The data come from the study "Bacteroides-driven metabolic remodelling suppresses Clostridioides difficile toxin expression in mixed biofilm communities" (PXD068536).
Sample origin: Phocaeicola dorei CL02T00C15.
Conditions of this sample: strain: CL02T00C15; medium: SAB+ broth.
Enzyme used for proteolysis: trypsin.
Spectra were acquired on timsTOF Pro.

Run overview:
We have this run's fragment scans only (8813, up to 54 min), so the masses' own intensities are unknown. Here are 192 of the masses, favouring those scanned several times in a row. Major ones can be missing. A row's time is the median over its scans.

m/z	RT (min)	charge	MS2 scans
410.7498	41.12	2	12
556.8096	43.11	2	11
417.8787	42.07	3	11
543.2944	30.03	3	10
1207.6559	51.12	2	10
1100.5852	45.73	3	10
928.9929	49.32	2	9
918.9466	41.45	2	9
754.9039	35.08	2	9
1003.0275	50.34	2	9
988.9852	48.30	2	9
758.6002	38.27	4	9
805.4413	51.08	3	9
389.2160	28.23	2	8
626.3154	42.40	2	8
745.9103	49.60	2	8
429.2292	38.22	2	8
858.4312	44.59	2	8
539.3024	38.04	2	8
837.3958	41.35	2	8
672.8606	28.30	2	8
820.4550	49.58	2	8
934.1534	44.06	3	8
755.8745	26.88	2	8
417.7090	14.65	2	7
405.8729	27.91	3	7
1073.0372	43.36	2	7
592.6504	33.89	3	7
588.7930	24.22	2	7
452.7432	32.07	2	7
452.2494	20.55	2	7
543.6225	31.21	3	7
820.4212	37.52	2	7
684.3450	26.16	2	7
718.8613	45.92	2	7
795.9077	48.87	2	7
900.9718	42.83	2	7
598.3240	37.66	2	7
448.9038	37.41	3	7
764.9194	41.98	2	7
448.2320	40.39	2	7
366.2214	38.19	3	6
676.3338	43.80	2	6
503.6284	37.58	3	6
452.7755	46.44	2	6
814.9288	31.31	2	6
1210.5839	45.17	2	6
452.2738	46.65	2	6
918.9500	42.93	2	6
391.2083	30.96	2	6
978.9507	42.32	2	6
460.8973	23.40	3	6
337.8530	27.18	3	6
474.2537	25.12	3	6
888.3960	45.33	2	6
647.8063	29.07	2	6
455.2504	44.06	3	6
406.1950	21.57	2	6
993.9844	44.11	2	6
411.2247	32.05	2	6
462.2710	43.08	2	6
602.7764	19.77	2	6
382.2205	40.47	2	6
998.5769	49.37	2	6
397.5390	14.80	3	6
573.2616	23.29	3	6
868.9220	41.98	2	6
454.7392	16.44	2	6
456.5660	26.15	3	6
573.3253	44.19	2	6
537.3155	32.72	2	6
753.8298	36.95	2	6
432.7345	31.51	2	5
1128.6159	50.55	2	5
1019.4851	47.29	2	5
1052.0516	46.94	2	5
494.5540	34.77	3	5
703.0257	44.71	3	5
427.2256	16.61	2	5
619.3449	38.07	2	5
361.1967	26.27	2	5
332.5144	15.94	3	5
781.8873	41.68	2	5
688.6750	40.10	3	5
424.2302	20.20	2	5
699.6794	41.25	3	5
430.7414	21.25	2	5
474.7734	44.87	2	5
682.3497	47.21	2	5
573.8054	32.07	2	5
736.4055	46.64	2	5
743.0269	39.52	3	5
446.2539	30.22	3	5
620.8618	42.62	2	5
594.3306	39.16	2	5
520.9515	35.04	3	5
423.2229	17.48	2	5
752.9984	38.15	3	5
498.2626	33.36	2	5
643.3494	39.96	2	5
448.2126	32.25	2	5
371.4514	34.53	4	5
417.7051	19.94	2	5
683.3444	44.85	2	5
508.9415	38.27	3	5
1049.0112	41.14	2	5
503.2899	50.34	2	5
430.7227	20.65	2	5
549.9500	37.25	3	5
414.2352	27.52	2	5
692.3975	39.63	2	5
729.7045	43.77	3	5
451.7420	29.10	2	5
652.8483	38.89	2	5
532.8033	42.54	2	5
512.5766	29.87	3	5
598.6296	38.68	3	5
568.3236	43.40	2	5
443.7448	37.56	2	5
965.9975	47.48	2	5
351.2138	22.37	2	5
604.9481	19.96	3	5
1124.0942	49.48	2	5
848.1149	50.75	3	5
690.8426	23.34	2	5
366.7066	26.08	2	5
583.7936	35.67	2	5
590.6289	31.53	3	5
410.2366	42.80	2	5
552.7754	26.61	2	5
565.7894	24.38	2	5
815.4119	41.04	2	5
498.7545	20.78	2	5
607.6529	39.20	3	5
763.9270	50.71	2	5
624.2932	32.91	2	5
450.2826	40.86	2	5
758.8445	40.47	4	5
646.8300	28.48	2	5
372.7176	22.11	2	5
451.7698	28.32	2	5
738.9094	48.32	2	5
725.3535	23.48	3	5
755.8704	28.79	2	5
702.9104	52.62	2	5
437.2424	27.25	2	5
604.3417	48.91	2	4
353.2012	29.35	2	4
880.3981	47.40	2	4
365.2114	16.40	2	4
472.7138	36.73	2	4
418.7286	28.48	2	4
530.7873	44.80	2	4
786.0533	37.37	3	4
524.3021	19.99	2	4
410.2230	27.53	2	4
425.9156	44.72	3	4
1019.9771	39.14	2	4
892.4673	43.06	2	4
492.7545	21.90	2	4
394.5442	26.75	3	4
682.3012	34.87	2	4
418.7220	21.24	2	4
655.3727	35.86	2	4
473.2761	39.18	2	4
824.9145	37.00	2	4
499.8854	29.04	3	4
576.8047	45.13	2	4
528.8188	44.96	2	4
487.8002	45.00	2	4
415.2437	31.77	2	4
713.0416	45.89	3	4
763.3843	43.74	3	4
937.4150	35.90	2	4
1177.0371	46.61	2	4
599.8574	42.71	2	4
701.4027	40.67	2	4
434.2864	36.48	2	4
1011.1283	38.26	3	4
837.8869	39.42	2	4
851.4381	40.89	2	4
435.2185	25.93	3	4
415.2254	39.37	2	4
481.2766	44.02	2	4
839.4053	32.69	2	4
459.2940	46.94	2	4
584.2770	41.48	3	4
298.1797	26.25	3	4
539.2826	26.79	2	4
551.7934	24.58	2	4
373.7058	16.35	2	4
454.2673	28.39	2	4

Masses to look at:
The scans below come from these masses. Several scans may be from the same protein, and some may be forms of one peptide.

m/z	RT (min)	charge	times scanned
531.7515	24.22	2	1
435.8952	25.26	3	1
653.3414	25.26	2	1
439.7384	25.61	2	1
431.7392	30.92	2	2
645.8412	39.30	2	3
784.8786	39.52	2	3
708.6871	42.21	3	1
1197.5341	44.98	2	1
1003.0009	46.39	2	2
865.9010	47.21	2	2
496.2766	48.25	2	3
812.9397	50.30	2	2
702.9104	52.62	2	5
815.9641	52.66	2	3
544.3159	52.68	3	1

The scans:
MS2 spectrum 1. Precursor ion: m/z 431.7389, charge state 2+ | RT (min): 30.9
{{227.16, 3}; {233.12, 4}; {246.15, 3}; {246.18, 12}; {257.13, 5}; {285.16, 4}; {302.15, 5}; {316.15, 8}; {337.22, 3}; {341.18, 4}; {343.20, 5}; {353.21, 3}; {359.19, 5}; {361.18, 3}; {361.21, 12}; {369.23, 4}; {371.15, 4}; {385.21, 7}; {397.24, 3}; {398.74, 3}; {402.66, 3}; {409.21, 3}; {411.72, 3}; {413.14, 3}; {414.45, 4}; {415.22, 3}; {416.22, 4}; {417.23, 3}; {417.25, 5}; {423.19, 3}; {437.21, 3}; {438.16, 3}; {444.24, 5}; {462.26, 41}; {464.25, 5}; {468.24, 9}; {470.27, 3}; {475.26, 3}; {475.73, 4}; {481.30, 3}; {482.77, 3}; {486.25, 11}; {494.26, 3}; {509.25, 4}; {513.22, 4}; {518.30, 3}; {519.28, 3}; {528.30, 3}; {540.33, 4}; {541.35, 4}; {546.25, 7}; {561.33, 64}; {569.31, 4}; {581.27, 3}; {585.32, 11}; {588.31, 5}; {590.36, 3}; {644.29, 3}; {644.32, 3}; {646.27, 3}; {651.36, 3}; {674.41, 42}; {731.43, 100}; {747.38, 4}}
Peak annotations: y2+ +VK (246.18); y3+ +D (361.21); y4+ +T (462.26); y5+ +V (561.33); y6+ +I (674.41); y7+ +G (731.43); b3+ +MGI (302.15); y3-H2O+ (343.20); y4-H2O+ (444.24); int VTD (316.15); int VTDV (415.22)
Best candidate: MGIVTDVK - firm

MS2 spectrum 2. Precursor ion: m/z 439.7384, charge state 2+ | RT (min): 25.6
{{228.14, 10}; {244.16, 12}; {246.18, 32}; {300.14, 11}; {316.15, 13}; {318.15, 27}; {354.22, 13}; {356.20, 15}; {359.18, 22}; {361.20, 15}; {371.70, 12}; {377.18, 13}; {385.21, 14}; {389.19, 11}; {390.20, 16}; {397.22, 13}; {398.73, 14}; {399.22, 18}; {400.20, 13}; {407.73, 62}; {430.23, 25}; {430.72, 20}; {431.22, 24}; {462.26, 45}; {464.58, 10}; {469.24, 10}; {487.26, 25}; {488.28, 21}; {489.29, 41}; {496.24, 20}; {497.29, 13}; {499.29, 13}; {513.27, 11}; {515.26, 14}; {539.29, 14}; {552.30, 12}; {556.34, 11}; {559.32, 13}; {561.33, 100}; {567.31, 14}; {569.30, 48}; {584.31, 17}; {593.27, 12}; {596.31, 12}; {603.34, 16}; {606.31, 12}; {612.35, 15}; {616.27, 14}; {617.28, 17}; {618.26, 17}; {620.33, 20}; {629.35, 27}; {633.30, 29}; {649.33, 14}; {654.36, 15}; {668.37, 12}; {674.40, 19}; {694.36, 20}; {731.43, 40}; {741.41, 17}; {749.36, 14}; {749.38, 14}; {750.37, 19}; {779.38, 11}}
Relative to scan 1, this peptide measures about 16.00 Da heavier. The peaks in common include scan 1's y2+, y3+, y4+, y5+, y6+ and y7+. Moved by the same mass: that scan's b3+ to 318.15.
Peak annotations: y2+ +VK (246.18); y3+ +D (361.20); y4+ +T (462.26); y5+ +V (561.33); y6+ +I (674.40); y7+ +G (731.43); b3+ +M[Oxidation]GI (318.15); b6+ +VTD (633.30); b3-H2O+ (300.14); b6-CH4SO+ (569.30); parent-CH4SO++ (407.73); parent-H2O++ (430.72); parent-NH3++ (431.22); int VTD (316.15)
Best candidate: M[Oxidation]GIVTDVK - firm

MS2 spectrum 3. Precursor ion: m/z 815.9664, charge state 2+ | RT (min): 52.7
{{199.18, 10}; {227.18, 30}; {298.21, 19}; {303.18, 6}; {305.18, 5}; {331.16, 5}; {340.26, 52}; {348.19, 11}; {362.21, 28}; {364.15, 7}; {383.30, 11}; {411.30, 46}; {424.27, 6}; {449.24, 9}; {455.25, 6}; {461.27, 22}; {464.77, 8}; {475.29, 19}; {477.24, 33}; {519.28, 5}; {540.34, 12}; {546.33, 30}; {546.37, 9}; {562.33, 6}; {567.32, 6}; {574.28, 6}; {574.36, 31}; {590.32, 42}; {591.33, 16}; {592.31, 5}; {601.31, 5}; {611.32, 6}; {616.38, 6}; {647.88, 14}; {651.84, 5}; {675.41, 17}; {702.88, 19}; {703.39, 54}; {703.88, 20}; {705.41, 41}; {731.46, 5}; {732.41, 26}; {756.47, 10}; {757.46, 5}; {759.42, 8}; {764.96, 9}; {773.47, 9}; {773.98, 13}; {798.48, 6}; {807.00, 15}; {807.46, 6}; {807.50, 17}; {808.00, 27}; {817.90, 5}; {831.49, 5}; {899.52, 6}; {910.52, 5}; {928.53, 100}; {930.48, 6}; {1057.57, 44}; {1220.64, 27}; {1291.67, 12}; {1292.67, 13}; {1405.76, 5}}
Peak annotations: y3+ +TGK (305.18); y4+ +G (362.21); y5+ +I (475.29); y6+ +A (546.33); y7+ +W (732.41); y8+ +V (831.49); y9+ +P (928.53); y9++ (464.77); y10+ +E (1057.57); y11+ +Y (1220.64); y12+ +A (1291.67); y13++ +L (702.88); y14++ +I (759.42); b2+ +II (227.18); b3+ +L (340.26); b4+ +A (411.30); b5+ +Y (574.36); b6+ +E (703.39); b8+ +PV (899.52); y9-H2O+ (910.52); a2+ (199.18); a4+ (383.30); a5+ (546.37); a6+ (675.41); parent-NH3++ (807.46); int ILA (298.21); int LAY (348.19); int ILAY (461.27); int LAYE (477.24); y12+ isotope (1292.67)
Best candidate: IILAYEPVWAIGTGK - firm

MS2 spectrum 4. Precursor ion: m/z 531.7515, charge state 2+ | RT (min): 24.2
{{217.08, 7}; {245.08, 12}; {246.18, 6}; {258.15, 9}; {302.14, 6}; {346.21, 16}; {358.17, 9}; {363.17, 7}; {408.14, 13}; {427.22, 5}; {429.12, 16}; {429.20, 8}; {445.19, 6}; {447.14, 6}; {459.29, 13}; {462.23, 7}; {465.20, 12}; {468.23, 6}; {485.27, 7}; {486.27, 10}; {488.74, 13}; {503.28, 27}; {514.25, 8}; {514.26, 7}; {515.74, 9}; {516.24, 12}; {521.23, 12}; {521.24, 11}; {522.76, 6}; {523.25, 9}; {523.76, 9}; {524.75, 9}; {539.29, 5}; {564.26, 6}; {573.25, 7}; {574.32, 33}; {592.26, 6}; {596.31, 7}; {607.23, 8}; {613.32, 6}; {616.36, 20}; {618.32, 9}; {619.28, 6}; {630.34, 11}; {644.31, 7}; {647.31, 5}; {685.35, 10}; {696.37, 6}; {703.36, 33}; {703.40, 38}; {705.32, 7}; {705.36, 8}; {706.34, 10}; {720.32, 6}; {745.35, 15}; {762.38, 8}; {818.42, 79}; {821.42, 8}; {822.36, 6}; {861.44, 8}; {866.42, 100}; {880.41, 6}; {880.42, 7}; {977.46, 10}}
Peak annotations: y2+ +VK (246.18); y4+ +EQ (503.28); y5+ +I (616.36); y6+ +S (703.40); y7+ +D (818.42); b2+ +DE (245.08); b4+ +DS (447.14); y4-H2O+ (485.27); b4-H2O+ (429.12); a2+ (217.08); int EDSI (445.19)
Best candidate: DEDSIEQVK - firm

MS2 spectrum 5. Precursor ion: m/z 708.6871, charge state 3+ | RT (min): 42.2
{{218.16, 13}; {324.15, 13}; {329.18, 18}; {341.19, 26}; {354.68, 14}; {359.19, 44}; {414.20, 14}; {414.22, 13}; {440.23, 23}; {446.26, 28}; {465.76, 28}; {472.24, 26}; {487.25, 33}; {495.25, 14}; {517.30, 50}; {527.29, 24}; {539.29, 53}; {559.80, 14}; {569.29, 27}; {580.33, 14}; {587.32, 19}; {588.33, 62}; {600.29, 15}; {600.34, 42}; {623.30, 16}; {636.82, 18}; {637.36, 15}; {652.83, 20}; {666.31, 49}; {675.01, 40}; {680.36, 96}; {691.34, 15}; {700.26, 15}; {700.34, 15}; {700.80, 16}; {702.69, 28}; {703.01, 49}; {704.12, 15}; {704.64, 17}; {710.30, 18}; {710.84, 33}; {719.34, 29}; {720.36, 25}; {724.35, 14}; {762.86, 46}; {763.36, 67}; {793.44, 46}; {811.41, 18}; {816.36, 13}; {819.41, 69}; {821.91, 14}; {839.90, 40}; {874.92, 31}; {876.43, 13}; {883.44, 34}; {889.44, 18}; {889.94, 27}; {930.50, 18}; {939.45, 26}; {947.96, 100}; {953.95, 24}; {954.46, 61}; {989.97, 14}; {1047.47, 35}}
Peak annotations: y4+ (446.26); y5+ +A (517.30); y6+ +Y (680.36); y7+ +L (793.44); y8+ +H (930.50); y8++ (465.76); y9++ +F (539.29); y12++ +MND (719.34); y13++ +S (762.86); y14++ +L (819.41); y15++ +Q (883.44); y16++ +E (947.96); y17+++ +K (675.01); b3+ +TKE (359.19); b4+ +Q (487.25); b5+ +L (600.34); b9+ (1047.47); b11++ +FH (666.31); b14++ +LYA (839.90); b15++ +V (889.44); b16++ +E (953.95); y3-H2O+ (329.18); y12-NH3++ (710.84); y15-NH3++ (874.92); y16-NH3++ (939.45); b3-H2O+ (341.19); parent-H2O+++ (702.69); parent-NH3+++ (703.01); y13++ isotope (763.36)
Best candidate: TKEQLSMNDFHLYAVEAK - firm

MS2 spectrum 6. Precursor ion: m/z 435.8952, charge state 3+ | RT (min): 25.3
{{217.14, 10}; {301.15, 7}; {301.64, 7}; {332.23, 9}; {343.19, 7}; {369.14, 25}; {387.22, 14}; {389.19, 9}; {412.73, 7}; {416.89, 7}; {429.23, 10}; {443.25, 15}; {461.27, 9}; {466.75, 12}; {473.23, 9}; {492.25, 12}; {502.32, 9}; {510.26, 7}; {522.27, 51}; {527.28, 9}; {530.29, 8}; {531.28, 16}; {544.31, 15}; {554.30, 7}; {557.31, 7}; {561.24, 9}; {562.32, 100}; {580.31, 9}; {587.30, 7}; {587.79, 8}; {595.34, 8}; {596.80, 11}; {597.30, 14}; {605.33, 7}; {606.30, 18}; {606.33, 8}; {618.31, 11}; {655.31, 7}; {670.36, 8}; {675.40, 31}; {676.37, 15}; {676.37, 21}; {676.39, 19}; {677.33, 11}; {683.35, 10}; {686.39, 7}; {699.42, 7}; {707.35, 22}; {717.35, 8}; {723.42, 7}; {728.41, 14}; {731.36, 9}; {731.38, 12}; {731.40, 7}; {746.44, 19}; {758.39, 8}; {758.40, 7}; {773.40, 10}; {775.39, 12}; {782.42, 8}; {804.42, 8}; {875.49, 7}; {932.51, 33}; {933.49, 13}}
Peak annotations: y3+ +GKK (332.23); y4+ +E (461.27); y5+ +T (562.32); y6+ +I (675.40); y7+ +A (746.44); y8+ +E (875.49); y9+ +G (932.51); y9++ (466.75); y10++ +E (531.28); y11++ +M (596.80); y5-H2O+ (544.31); y8-H2O++ (429.23); y10-H2O++ (522.27); y11-H2O++ (587.79); a2+ (217.14); y11++ isotope (597.30)
Best candidate: LMEGEAITEGKK - firm

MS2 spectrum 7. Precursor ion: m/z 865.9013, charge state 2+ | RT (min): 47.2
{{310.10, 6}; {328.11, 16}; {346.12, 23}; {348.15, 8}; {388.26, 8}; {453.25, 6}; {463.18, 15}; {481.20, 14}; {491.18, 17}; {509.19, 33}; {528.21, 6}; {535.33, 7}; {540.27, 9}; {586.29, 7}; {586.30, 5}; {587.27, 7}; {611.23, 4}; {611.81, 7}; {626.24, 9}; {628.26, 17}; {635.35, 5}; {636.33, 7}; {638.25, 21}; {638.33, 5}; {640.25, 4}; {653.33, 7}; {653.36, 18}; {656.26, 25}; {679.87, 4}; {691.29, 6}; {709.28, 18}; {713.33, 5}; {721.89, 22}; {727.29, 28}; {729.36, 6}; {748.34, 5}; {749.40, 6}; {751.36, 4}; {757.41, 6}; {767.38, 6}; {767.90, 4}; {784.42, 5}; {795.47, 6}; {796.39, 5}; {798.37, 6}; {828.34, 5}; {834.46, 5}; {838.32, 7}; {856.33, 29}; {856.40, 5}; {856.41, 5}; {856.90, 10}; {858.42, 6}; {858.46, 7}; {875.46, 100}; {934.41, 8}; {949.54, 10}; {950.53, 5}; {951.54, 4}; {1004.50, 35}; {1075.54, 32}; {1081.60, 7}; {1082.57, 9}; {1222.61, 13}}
Peak annotations: y3+ +LQK (388.26); y4+ +F (535.33); y7+ +PEN (875.46); y8+ +E (1004.50); y9+ +A (1075.54); y10+ +F (1222.61); y10++ (611.81); b3+ +ETD (346.12); b4+ +Y (509.19); b5+ +F (656.26); b6+ +A (727.29); b7+ +E (856.33); y7-NH3+ (858.42); b3-H2O+ (328.11); b4-H2O+ (491.18); b5-H2O+ (638.25); b6-H2O+ (709.28); b7-H2O+ (838.32); a5+ (628.26); a7+ (828.34); parent-H2O++ (856.90); int FAE (348.15)
Best candidate: ETDYFAEPENFLQK - firm

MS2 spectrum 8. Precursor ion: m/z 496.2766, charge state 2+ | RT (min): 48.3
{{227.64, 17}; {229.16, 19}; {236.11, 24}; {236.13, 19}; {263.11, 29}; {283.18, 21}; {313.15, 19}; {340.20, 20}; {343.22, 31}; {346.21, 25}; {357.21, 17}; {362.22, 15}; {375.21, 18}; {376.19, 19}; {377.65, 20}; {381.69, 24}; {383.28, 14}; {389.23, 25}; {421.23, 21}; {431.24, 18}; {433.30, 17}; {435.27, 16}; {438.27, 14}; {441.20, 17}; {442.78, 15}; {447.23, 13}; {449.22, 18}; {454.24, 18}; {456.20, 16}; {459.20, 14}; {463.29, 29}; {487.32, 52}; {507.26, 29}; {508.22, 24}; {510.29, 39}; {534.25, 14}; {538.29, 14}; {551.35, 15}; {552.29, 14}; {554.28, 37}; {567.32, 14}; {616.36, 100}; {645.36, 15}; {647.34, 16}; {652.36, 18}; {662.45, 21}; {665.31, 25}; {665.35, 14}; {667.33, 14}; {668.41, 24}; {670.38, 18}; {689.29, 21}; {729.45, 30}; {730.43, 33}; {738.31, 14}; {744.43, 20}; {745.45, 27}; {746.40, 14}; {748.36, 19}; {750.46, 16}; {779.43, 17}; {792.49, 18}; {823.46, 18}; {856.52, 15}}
Peak annotations: no ion series assigned
Best candidate: no confident match

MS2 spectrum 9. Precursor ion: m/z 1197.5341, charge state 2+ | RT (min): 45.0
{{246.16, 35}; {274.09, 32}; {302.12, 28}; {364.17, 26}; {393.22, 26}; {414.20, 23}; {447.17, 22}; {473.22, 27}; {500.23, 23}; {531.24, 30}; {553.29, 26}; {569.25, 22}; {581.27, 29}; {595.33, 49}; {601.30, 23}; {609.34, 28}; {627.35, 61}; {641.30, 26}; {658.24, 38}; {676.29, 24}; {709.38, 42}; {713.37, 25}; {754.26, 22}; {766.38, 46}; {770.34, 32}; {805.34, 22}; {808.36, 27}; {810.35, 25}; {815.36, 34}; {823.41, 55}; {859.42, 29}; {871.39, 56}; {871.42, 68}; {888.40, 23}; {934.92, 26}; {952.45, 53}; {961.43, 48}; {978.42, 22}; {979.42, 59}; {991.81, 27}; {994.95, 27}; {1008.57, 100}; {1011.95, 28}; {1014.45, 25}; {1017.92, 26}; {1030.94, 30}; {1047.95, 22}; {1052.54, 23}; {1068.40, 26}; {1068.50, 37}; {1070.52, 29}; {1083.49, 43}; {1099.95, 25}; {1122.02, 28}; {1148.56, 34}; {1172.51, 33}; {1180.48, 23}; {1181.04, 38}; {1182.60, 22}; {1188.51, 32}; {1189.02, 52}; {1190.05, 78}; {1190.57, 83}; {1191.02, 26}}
Peak annotations: y2+ +AR (246.16); y3+ +F (393.22); y5+ +TT (595.33); y7+ +GN (766.38); y8+ +G (823.41); y9+ +E (952.45); y10+ +M (1083.49); y17++ (961.43); y18++ +T (1011.95); y19++ +L (1068.50); b4+ (473.22); b7+ +NNN (815.36); b8+ +Y (978.42); b5-H2O+ (569.25); b10-H2O+ (1180.48); parent-NH3++ (1189.02)
Best candidate: EELTNNNYGYLMEGGNTTFAR - firm

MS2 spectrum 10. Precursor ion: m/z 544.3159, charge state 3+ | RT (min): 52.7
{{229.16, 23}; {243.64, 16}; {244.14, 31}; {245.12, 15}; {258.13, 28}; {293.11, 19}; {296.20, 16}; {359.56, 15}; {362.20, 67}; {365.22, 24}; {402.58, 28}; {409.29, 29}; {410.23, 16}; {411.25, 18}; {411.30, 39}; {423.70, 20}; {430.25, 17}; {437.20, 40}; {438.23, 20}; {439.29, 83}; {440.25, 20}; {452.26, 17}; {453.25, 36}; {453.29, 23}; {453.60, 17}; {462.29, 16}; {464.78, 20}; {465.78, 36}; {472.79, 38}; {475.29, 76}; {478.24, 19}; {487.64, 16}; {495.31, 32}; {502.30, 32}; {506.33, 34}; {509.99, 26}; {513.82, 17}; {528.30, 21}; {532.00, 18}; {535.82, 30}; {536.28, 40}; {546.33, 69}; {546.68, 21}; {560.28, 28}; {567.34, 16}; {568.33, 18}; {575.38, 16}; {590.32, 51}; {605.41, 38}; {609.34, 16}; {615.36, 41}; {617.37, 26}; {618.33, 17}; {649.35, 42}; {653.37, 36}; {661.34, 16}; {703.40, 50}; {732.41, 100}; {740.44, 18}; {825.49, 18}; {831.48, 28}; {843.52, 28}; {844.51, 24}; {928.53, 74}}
The same neutral mass as scan 3, in a different charge state and at about the same time. Recurring here: scan 3's b4+, b6+, y4+, y5+, y6+, y7+, y8+ and y9+.
Peak annotations: y4+ (362.20); y5+ +I (475.29); y6+ +A (546.33); y7+ +W (732.41); y8+ +V (831.48); y9+ +P (928.53); b4+ (411.30); b6+ +YE (703.40)
Best candidate: IILAYEPVWAIGTGK - firm

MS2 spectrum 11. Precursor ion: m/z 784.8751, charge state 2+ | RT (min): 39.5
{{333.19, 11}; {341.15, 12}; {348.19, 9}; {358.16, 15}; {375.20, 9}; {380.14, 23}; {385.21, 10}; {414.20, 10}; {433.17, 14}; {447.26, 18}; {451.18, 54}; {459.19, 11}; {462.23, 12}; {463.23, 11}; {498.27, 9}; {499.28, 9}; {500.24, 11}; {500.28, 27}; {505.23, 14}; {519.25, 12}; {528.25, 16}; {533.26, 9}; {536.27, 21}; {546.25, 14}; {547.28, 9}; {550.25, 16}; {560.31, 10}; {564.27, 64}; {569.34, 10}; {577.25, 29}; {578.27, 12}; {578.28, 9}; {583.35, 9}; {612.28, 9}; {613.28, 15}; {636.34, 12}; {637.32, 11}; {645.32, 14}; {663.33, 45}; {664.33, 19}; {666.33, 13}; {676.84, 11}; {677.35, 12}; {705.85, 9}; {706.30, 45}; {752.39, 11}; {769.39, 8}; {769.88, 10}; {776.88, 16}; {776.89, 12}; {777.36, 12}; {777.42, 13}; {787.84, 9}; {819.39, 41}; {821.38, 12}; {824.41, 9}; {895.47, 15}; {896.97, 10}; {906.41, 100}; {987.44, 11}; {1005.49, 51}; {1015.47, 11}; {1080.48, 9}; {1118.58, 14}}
Peak annotations: y3+ +NNK (375.20); y4+ +S (462.23); y5+ +D (577.25); y6+ +E (706.30); y7+ +L (819.39); y8+ +S (906.41); y9+ +V (1005.49); y10+ +L (1118.58); y12++ +YA (676.84); b3+ +TDY (380.14); b4+ +A (451.18); b5+ +L (564.27); b6+ +V (663.33); b4-H2O+ (433.17); b5-H2O+ (546.25); b6-H2O+ (645.32); a5+ (536.27); int YAL (348.19); int LED (358.16); int YALV (447.26)
Best candidate: TDYALVSLEDSNNK - firm

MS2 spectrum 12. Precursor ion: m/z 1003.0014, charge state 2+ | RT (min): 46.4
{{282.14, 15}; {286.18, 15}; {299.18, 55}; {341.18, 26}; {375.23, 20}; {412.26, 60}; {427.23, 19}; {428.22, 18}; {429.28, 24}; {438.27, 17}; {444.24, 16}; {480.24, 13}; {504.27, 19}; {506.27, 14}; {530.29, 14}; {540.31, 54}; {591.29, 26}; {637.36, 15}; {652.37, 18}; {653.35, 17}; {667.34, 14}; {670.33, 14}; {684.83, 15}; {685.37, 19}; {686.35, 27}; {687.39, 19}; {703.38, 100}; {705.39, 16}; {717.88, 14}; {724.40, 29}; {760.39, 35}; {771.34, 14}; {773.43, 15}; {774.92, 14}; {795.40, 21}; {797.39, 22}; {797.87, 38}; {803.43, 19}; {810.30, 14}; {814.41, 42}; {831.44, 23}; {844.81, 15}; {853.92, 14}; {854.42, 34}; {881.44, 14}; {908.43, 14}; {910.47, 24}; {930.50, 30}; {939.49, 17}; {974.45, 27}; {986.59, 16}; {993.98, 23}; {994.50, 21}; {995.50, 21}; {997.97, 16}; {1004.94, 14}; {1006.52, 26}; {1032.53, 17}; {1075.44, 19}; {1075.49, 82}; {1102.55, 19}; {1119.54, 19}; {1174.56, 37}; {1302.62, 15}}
Peak annotations: no ion series assigned
Best candidate: no peptide assigned

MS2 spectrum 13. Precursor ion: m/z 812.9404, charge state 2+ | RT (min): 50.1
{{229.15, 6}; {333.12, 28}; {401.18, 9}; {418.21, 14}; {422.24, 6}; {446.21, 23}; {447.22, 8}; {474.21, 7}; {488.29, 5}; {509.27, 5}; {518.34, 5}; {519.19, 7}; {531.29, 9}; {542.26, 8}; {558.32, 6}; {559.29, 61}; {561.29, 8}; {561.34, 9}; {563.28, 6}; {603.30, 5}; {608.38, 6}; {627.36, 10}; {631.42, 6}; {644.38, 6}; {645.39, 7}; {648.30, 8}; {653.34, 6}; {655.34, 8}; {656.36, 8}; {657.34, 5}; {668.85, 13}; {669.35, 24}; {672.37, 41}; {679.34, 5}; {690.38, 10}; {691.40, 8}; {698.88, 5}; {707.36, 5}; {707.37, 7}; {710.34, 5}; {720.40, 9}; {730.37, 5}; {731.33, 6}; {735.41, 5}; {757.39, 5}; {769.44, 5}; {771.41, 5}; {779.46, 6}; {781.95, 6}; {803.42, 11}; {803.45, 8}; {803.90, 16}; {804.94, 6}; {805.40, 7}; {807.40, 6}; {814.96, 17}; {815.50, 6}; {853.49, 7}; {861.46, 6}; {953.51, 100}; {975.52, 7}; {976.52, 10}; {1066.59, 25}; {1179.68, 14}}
Peak annotations: y4+ (509.27); y6+ +TF (757.39); y8+ +PV (953.51); y9+ +I (1066.59); y10+ +L (1179.68); y12++ +M[Oxidation]I (720.40); b3+ +GQM[Oxidation] (333.12); b4+ +I (446.21); b5+ +L (559.29); b6+ +I (672.37); b7+ +P (769.44); b5-NH3+ (542.26); b6-CH4SO+ (608.38); b6-NH3+ (655.34); a4+ (418.21); a5+ (531.29); a6+ (644.38)
Best candidate: GQM[Oxidation]ILIPVTFYAQK - firm

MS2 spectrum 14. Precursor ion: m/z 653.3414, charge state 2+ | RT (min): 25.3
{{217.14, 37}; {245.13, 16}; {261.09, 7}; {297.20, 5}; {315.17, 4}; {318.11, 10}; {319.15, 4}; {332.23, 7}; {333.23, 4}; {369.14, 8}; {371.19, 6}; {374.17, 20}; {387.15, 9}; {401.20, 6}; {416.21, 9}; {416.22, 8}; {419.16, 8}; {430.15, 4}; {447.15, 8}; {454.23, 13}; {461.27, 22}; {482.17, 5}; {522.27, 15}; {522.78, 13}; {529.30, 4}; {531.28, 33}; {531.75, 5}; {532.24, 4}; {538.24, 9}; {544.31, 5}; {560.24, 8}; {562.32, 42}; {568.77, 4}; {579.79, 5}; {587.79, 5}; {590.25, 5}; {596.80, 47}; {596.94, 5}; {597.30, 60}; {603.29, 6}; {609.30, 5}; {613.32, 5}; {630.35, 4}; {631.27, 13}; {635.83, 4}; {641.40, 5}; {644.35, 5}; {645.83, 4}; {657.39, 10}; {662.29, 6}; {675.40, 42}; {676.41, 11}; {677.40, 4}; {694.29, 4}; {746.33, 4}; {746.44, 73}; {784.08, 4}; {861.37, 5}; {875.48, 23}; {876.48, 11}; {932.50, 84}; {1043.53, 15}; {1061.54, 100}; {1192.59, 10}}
Same neutral mass as scan 6, in a different charge state and at about the same time. Shared peaks include that scan's y4+, y5+, y6+, y7+, y8+, y9+, y10++ and y11++.
Peak annotations: y3+ +GKK (332.23); y4+ +E (461.27); y5+ +T (562.32); y6+ +I (675.40); y7+ +A (746.44); y8+ +E (875.48); y9+ +G (932.50); y10+ +E (1061.54); y10++ (531.28); y11+ +M (1192.59); y11++ (596.80); b2+ +LM (245.13); b3+ +E (374.17); b5+ +GE (560.24); b6+ +A (631.27); y5-H2O+ (544.31); y6-H2O+ (657.39); y10-H2O+ (1043.53); y10-H2O++ (522.27); y11-H2O++ (587.79); a2+ (217.14); int EGK (315.17); int MEG (318.11); int GEAI (371.19); int ITEG (401.20); int TEGK (416.21); int MEGE (447.15); y11++ isotope (597.30)
Best candidate: LMEGEAITEGKK - firm

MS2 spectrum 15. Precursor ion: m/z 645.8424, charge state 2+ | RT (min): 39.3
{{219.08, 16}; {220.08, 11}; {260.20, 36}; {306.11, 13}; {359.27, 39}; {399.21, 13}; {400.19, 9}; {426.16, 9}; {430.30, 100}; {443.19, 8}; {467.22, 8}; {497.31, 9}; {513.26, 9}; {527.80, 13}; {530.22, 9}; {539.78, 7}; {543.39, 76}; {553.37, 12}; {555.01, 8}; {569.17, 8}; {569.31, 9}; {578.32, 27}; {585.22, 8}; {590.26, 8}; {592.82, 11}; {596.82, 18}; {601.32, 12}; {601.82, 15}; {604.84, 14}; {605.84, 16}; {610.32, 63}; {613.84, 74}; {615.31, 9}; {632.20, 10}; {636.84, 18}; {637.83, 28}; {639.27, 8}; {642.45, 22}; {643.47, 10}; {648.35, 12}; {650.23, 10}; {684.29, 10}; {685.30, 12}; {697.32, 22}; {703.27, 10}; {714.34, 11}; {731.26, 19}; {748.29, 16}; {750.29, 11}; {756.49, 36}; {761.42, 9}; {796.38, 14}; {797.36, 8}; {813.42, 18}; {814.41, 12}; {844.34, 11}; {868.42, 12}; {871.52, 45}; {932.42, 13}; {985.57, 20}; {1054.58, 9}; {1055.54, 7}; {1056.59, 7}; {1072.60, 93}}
Peak annotations: y2+ +LK (260.20); y3+ +V (359.27); y4+ +A (430.30); y5+ +I (543.39); y6+ +V (642.45); y7+ +N (756.49); y8+ +D (871.52); y9+ +N (985.57); y10+ +S (1072.60); y11++ +M[Oxidation] (610.32); b2+ +AM[Oxidation] (219.08); b3+ +S (306.11); b7+ (748.29); b9+ +IA (932.42); y10-H2O+ (1054.58); y10-H2O++ (527.80); y11-CH4SO++ (578.32); y11-H2O++ (601.32); b6-CH4SO+ (585.22); b6-NH3+ (632.20); b7-CH4SO+ (684.29); b7-NH3+ (731.26); b8-NH3+ (844.34); parent-CH4SO++ (613.84); parent-H2O++ (636.84); int NDNV (443.19); y11-H2O++ isotope (601.82)
Best candidate: AM[Oxidation]SNDNVIAVLK - firm

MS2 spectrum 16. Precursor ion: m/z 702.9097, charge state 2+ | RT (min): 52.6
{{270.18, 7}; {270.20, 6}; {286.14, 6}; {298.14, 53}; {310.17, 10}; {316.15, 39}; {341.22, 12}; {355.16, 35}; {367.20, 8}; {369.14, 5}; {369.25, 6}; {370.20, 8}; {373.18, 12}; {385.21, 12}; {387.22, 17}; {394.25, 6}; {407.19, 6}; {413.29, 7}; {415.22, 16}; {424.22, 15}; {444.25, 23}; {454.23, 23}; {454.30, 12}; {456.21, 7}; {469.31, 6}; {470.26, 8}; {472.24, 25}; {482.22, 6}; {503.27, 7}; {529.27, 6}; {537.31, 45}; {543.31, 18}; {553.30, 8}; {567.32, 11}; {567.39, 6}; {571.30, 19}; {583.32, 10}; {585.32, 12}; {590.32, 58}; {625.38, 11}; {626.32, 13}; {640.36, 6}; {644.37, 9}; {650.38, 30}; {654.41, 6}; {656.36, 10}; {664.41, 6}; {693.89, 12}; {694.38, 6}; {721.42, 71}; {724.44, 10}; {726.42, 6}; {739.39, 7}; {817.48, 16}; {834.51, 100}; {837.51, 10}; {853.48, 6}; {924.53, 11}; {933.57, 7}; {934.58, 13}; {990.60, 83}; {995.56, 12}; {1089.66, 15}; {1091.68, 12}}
Peak annotations: y2+ +YK (310.17); y3+ +N (424.22); y4+ +L (537.31); y5+ +I (650.38); y6+ +A (721.42); y7+ +L (834.51); y8+ +V (933.57); y9+ +G (990.60); y10+ +V (1089.66); b3+ +VSE (316.15); b4+ +V (415.22); b5+ +G (472.24); b6+ +V (571.30); y3-NH3+ (407.19); y7-NH3+ (817.48); y12-H2O++ (644.37); b3-H2O+ (298.14); b5-H2O+ (454.23); b6-H2O+ (553.30); a4+ (387.22); a5+ (444.25); a6+ (543.31); parent-H2O++ (693.89); int GVL (270.18); int ILN (341.22); int VGVL (369.25); int EVGV (385.21)
Best candidate: VSEVGVLAILNYK - firm

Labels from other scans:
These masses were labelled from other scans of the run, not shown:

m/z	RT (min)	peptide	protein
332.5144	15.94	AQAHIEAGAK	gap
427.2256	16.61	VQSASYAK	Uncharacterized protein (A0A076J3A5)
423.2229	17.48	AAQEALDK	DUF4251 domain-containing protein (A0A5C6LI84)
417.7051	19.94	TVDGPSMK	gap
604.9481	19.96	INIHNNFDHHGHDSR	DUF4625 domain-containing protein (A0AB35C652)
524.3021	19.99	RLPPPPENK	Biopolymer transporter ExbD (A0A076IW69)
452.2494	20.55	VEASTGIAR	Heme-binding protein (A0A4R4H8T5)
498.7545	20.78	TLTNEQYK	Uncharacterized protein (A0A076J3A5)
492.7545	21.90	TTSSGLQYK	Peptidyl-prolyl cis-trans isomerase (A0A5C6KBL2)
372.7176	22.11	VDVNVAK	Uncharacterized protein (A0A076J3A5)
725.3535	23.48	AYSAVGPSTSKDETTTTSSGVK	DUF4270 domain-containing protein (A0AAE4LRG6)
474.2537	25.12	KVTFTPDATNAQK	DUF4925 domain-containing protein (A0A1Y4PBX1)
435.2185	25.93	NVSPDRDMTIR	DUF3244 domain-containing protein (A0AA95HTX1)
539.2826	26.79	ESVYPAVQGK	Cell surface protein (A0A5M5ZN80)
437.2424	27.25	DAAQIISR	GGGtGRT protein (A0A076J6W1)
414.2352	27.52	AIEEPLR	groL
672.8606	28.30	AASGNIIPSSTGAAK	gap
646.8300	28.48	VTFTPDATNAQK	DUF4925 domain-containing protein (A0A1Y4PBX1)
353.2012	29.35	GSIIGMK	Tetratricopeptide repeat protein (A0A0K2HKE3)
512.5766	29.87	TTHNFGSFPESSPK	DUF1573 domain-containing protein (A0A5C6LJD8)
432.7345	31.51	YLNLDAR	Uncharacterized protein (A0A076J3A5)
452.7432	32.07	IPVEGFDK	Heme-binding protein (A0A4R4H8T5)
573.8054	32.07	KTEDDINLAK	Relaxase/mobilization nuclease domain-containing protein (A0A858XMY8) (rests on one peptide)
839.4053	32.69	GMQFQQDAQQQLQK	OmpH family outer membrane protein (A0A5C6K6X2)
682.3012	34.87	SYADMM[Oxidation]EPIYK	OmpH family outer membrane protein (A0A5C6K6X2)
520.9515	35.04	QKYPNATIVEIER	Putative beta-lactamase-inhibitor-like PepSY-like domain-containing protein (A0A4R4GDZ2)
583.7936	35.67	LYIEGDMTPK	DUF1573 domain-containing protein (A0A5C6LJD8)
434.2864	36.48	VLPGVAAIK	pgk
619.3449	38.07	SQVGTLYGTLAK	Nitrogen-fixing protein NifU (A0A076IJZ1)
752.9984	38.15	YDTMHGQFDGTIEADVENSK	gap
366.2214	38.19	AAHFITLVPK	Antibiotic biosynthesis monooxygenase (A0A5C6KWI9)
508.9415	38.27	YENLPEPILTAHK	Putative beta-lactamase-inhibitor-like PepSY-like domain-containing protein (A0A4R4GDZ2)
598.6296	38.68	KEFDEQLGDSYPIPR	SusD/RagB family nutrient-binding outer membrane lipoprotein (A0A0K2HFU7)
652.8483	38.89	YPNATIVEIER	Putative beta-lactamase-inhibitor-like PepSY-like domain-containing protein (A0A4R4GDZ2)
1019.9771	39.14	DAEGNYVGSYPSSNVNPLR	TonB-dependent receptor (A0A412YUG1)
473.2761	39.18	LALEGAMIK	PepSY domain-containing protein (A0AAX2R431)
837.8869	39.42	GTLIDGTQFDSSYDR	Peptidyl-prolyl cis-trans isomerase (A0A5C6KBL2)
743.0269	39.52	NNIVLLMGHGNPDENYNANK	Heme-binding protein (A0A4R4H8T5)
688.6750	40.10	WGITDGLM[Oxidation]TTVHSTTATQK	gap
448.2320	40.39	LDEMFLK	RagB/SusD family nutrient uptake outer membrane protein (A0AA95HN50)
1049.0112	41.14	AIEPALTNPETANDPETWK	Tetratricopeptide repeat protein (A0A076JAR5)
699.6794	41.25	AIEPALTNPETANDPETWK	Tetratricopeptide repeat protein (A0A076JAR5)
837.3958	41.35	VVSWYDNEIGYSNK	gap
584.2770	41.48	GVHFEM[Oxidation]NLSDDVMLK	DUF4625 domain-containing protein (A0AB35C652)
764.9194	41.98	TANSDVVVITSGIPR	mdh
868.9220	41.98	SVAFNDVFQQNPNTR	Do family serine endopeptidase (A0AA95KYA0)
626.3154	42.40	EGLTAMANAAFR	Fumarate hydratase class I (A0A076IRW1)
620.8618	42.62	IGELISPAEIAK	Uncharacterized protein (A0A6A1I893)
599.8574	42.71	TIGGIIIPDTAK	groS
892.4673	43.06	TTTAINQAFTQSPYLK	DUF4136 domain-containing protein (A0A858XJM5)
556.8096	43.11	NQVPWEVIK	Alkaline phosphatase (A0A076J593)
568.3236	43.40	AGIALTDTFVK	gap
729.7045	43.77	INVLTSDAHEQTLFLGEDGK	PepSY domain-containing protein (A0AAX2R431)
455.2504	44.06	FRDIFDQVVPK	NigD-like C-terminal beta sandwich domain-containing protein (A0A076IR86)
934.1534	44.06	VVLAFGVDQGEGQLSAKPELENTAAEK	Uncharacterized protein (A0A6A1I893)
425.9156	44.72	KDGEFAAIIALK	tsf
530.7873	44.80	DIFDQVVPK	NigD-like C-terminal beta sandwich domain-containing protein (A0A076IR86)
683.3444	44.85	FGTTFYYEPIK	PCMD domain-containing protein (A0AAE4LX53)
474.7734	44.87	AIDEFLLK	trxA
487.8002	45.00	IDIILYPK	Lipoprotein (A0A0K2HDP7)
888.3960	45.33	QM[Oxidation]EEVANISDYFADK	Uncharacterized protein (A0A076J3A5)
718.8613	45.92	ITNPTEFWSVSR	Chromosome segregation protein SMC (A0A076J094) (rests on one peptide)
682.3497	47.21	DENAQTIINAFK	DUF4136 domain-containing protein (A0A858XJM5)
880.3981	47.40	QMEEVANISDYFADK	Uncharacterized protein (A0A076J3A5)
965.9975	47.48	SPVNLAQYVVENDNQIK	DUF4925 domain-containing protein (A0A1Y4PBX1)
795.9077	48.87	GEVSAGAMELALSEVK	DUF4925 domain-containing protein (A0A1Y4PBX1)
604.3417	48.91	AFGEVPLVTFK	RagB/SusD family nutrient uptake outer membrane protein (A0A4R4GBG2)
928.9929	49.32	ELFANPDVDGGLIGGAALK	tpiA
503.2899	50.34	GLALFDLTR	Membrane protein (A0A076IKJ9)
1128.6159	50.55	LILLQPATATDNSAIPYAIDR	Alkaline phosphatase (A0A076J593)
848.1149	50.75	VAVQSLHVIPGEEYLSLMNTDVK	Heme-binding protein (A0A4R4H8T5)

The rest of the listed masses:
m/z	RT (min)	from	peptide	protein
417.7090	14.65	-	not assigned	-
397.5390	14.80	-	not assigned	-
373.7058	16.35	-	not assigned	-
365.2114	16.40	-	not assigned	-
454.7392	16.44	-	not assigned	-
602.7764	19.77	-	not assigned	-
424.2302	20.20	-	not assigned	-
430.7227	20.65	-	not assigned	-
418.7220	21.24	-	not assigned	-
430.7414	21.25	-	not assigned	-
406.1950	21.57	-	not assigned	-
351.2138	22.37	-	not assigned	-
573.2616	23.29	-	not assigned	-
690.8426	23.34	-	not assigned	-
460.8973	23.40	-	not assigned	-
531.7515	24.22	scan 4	DEDSIEQVK	DUF3869 domain-containing protein (A0AAX2R639)
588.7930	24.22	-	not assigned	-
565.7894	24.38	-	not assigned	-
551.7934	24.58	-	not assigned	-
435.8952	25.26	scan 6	LMEGEAITEGKK	NigD-like C-terminal beta sandwich domain-containing protein (A0A076IR86)
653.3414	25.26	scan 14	LMEGEAITEGKK	NigD-like C-terminal beta sandwich domain-containing protein (A0A076IR86)
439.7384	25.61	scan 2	M[Oxidation]GIVTDVK	Biopolymer transporter ExbD (A0A076J5A3)
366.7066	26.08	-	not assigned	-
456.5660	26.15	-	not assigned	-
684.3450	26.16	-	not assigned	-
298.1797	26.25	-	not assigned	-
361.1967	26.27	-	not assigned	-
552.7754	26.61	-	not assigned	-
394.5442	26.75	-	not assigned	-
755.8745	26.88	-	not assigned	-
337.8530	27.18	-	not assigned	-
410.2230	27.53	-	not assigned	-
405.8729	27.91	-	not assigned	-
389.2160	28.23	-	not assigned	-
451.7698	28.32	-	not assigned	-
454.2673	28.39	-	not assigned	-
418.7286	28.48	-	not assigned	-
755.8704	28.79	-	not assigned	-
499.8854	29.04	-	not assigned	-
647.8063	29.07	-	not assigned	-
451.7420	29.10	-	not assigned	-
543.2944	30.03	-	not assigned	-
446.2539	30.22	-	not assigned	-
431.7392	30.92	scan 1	MGIVTDVK	Biopolymer transporter ExbD (A0A076J5A3)
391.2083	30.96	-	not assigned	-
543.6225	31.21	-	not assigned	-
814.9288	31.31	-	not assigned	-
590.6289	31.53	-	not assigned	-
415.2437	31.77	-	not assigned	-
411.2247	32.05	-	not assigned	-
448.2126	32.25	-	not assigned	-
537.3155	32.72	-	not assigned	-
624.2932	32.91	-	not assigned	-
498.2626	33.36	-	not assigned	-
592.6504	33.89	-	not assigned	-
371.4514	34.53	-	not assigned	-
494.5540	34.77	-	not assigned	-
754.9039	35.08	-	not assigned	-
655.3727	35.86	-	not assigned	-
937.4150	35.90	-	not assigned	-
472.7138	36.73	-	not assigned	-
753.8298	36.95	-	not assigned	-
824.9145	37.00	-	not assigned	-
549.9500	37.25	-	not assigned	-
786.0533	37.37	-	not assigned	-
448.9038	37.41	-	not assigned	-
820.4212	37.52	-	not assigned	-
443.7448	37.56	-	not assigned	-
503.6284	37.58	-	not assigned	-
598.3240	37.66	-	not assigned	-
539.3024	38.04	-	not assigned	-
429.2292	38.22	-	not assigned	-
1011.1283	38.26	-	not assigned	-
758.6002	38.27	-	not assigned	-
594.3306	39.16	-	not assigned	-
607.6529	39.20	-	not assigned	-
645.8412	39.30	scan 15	AM[Oxidation]SNDNVIAVLK	DUF3869 domain-containing protein (A0AAX2R639)
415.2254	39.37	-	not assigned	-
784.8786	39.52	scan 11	TDYALVSLEDSNNK	NigD-like C-terminal beta sandwich domain-containing protein (A0A076IR86)
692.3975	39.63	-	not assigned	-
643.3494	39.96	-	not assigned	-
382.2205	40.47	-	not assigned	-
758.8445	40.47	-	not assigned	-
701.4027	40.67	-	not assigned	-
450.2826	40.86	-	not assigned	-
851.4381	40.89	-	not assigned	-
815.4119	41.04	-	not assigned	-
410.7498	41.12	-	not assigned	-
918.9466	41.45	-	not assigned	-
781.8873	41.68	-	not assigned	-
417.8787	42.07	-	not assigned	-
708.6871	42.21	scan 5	TKEQLSMNDFHLYAVEAK	NigD-like C-terminal beta sandwich domain-containing protein (A0A076IR86)
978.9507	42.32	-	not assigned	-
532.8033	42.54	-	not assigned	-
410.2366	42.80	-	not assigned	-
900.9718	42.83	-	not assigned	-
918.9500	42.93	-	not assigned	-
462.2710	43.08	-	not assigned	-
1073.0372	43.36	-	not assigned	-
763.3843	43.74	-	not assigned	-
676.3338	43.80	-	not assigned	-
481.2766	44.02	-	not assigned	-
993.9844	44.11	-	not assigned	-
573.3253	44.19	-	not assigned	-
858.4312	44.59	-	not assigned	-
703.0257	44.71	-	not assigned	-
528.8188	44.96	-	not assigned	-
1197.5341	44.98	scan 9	EELTNNNYGYLMEGGNTTFAR	Peptidase S41 (A0A076IJ99)
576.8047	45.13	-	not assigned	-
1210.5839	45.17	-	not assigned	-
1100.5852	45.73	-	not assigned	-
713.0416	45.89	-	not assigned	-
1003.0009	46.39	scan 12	not assigned	-
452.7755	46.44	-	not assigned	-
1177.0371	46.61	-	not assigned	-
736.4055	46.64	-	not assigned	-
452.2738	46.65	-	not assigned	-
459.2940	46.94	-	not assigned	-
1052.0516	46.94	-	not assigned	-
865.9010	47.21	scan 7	ETDYFAEPENFLQK	Peptidase S41 (A0A076IJ99)
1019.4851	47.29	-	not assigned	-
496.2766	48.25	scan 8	not assigned	-
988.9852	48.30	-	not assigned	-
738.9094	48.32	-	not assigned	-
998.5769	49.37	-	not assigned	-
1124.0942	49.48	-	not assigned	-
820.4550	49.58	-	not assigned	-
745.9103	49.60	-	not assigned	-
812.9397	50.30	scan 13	GQM[Oxidation]ILIPVTFYAQK	DUF3869 domain-containing protein (A0AAX2R639)
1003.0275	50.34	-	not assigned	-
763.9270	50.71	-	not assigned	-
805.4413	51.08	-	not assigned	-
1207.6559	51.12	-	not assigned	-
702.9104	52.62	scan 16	VSEVGVLAILNYK	NigD-like C-terminal beta sandwich domain-containing protein (A0A076IR86)
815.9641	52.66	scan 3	IILAYEPVWAIGTGK	tpiA
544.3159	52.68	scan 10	IILAYEPVWAIGTGK	tpiA

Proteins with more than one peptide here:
- Scans 4, 13 and 15: 3 peptides of DUF3869 domain-containing protein (E1J06_15280, A0AAX2R639). These scans cover residues 108-121, 134-142 and 189-200 of its 289 residues.
- Scans 5, 6, 11, 14 and 16: 4 peptides of NigD-like C-terminal beta sandwich domain-containing protein (CE91St7_28160, A0A076IR86). These scans cover residues 88-99, 103-115, 126-139 and 155-172 of its 251 residues.
- Scans 7 and 9: 2 peptides of Peptidase S41 (DWW04_19670, A0A076IJ99). These scans cover residues 57-70 and 153-173 of its 465 residues.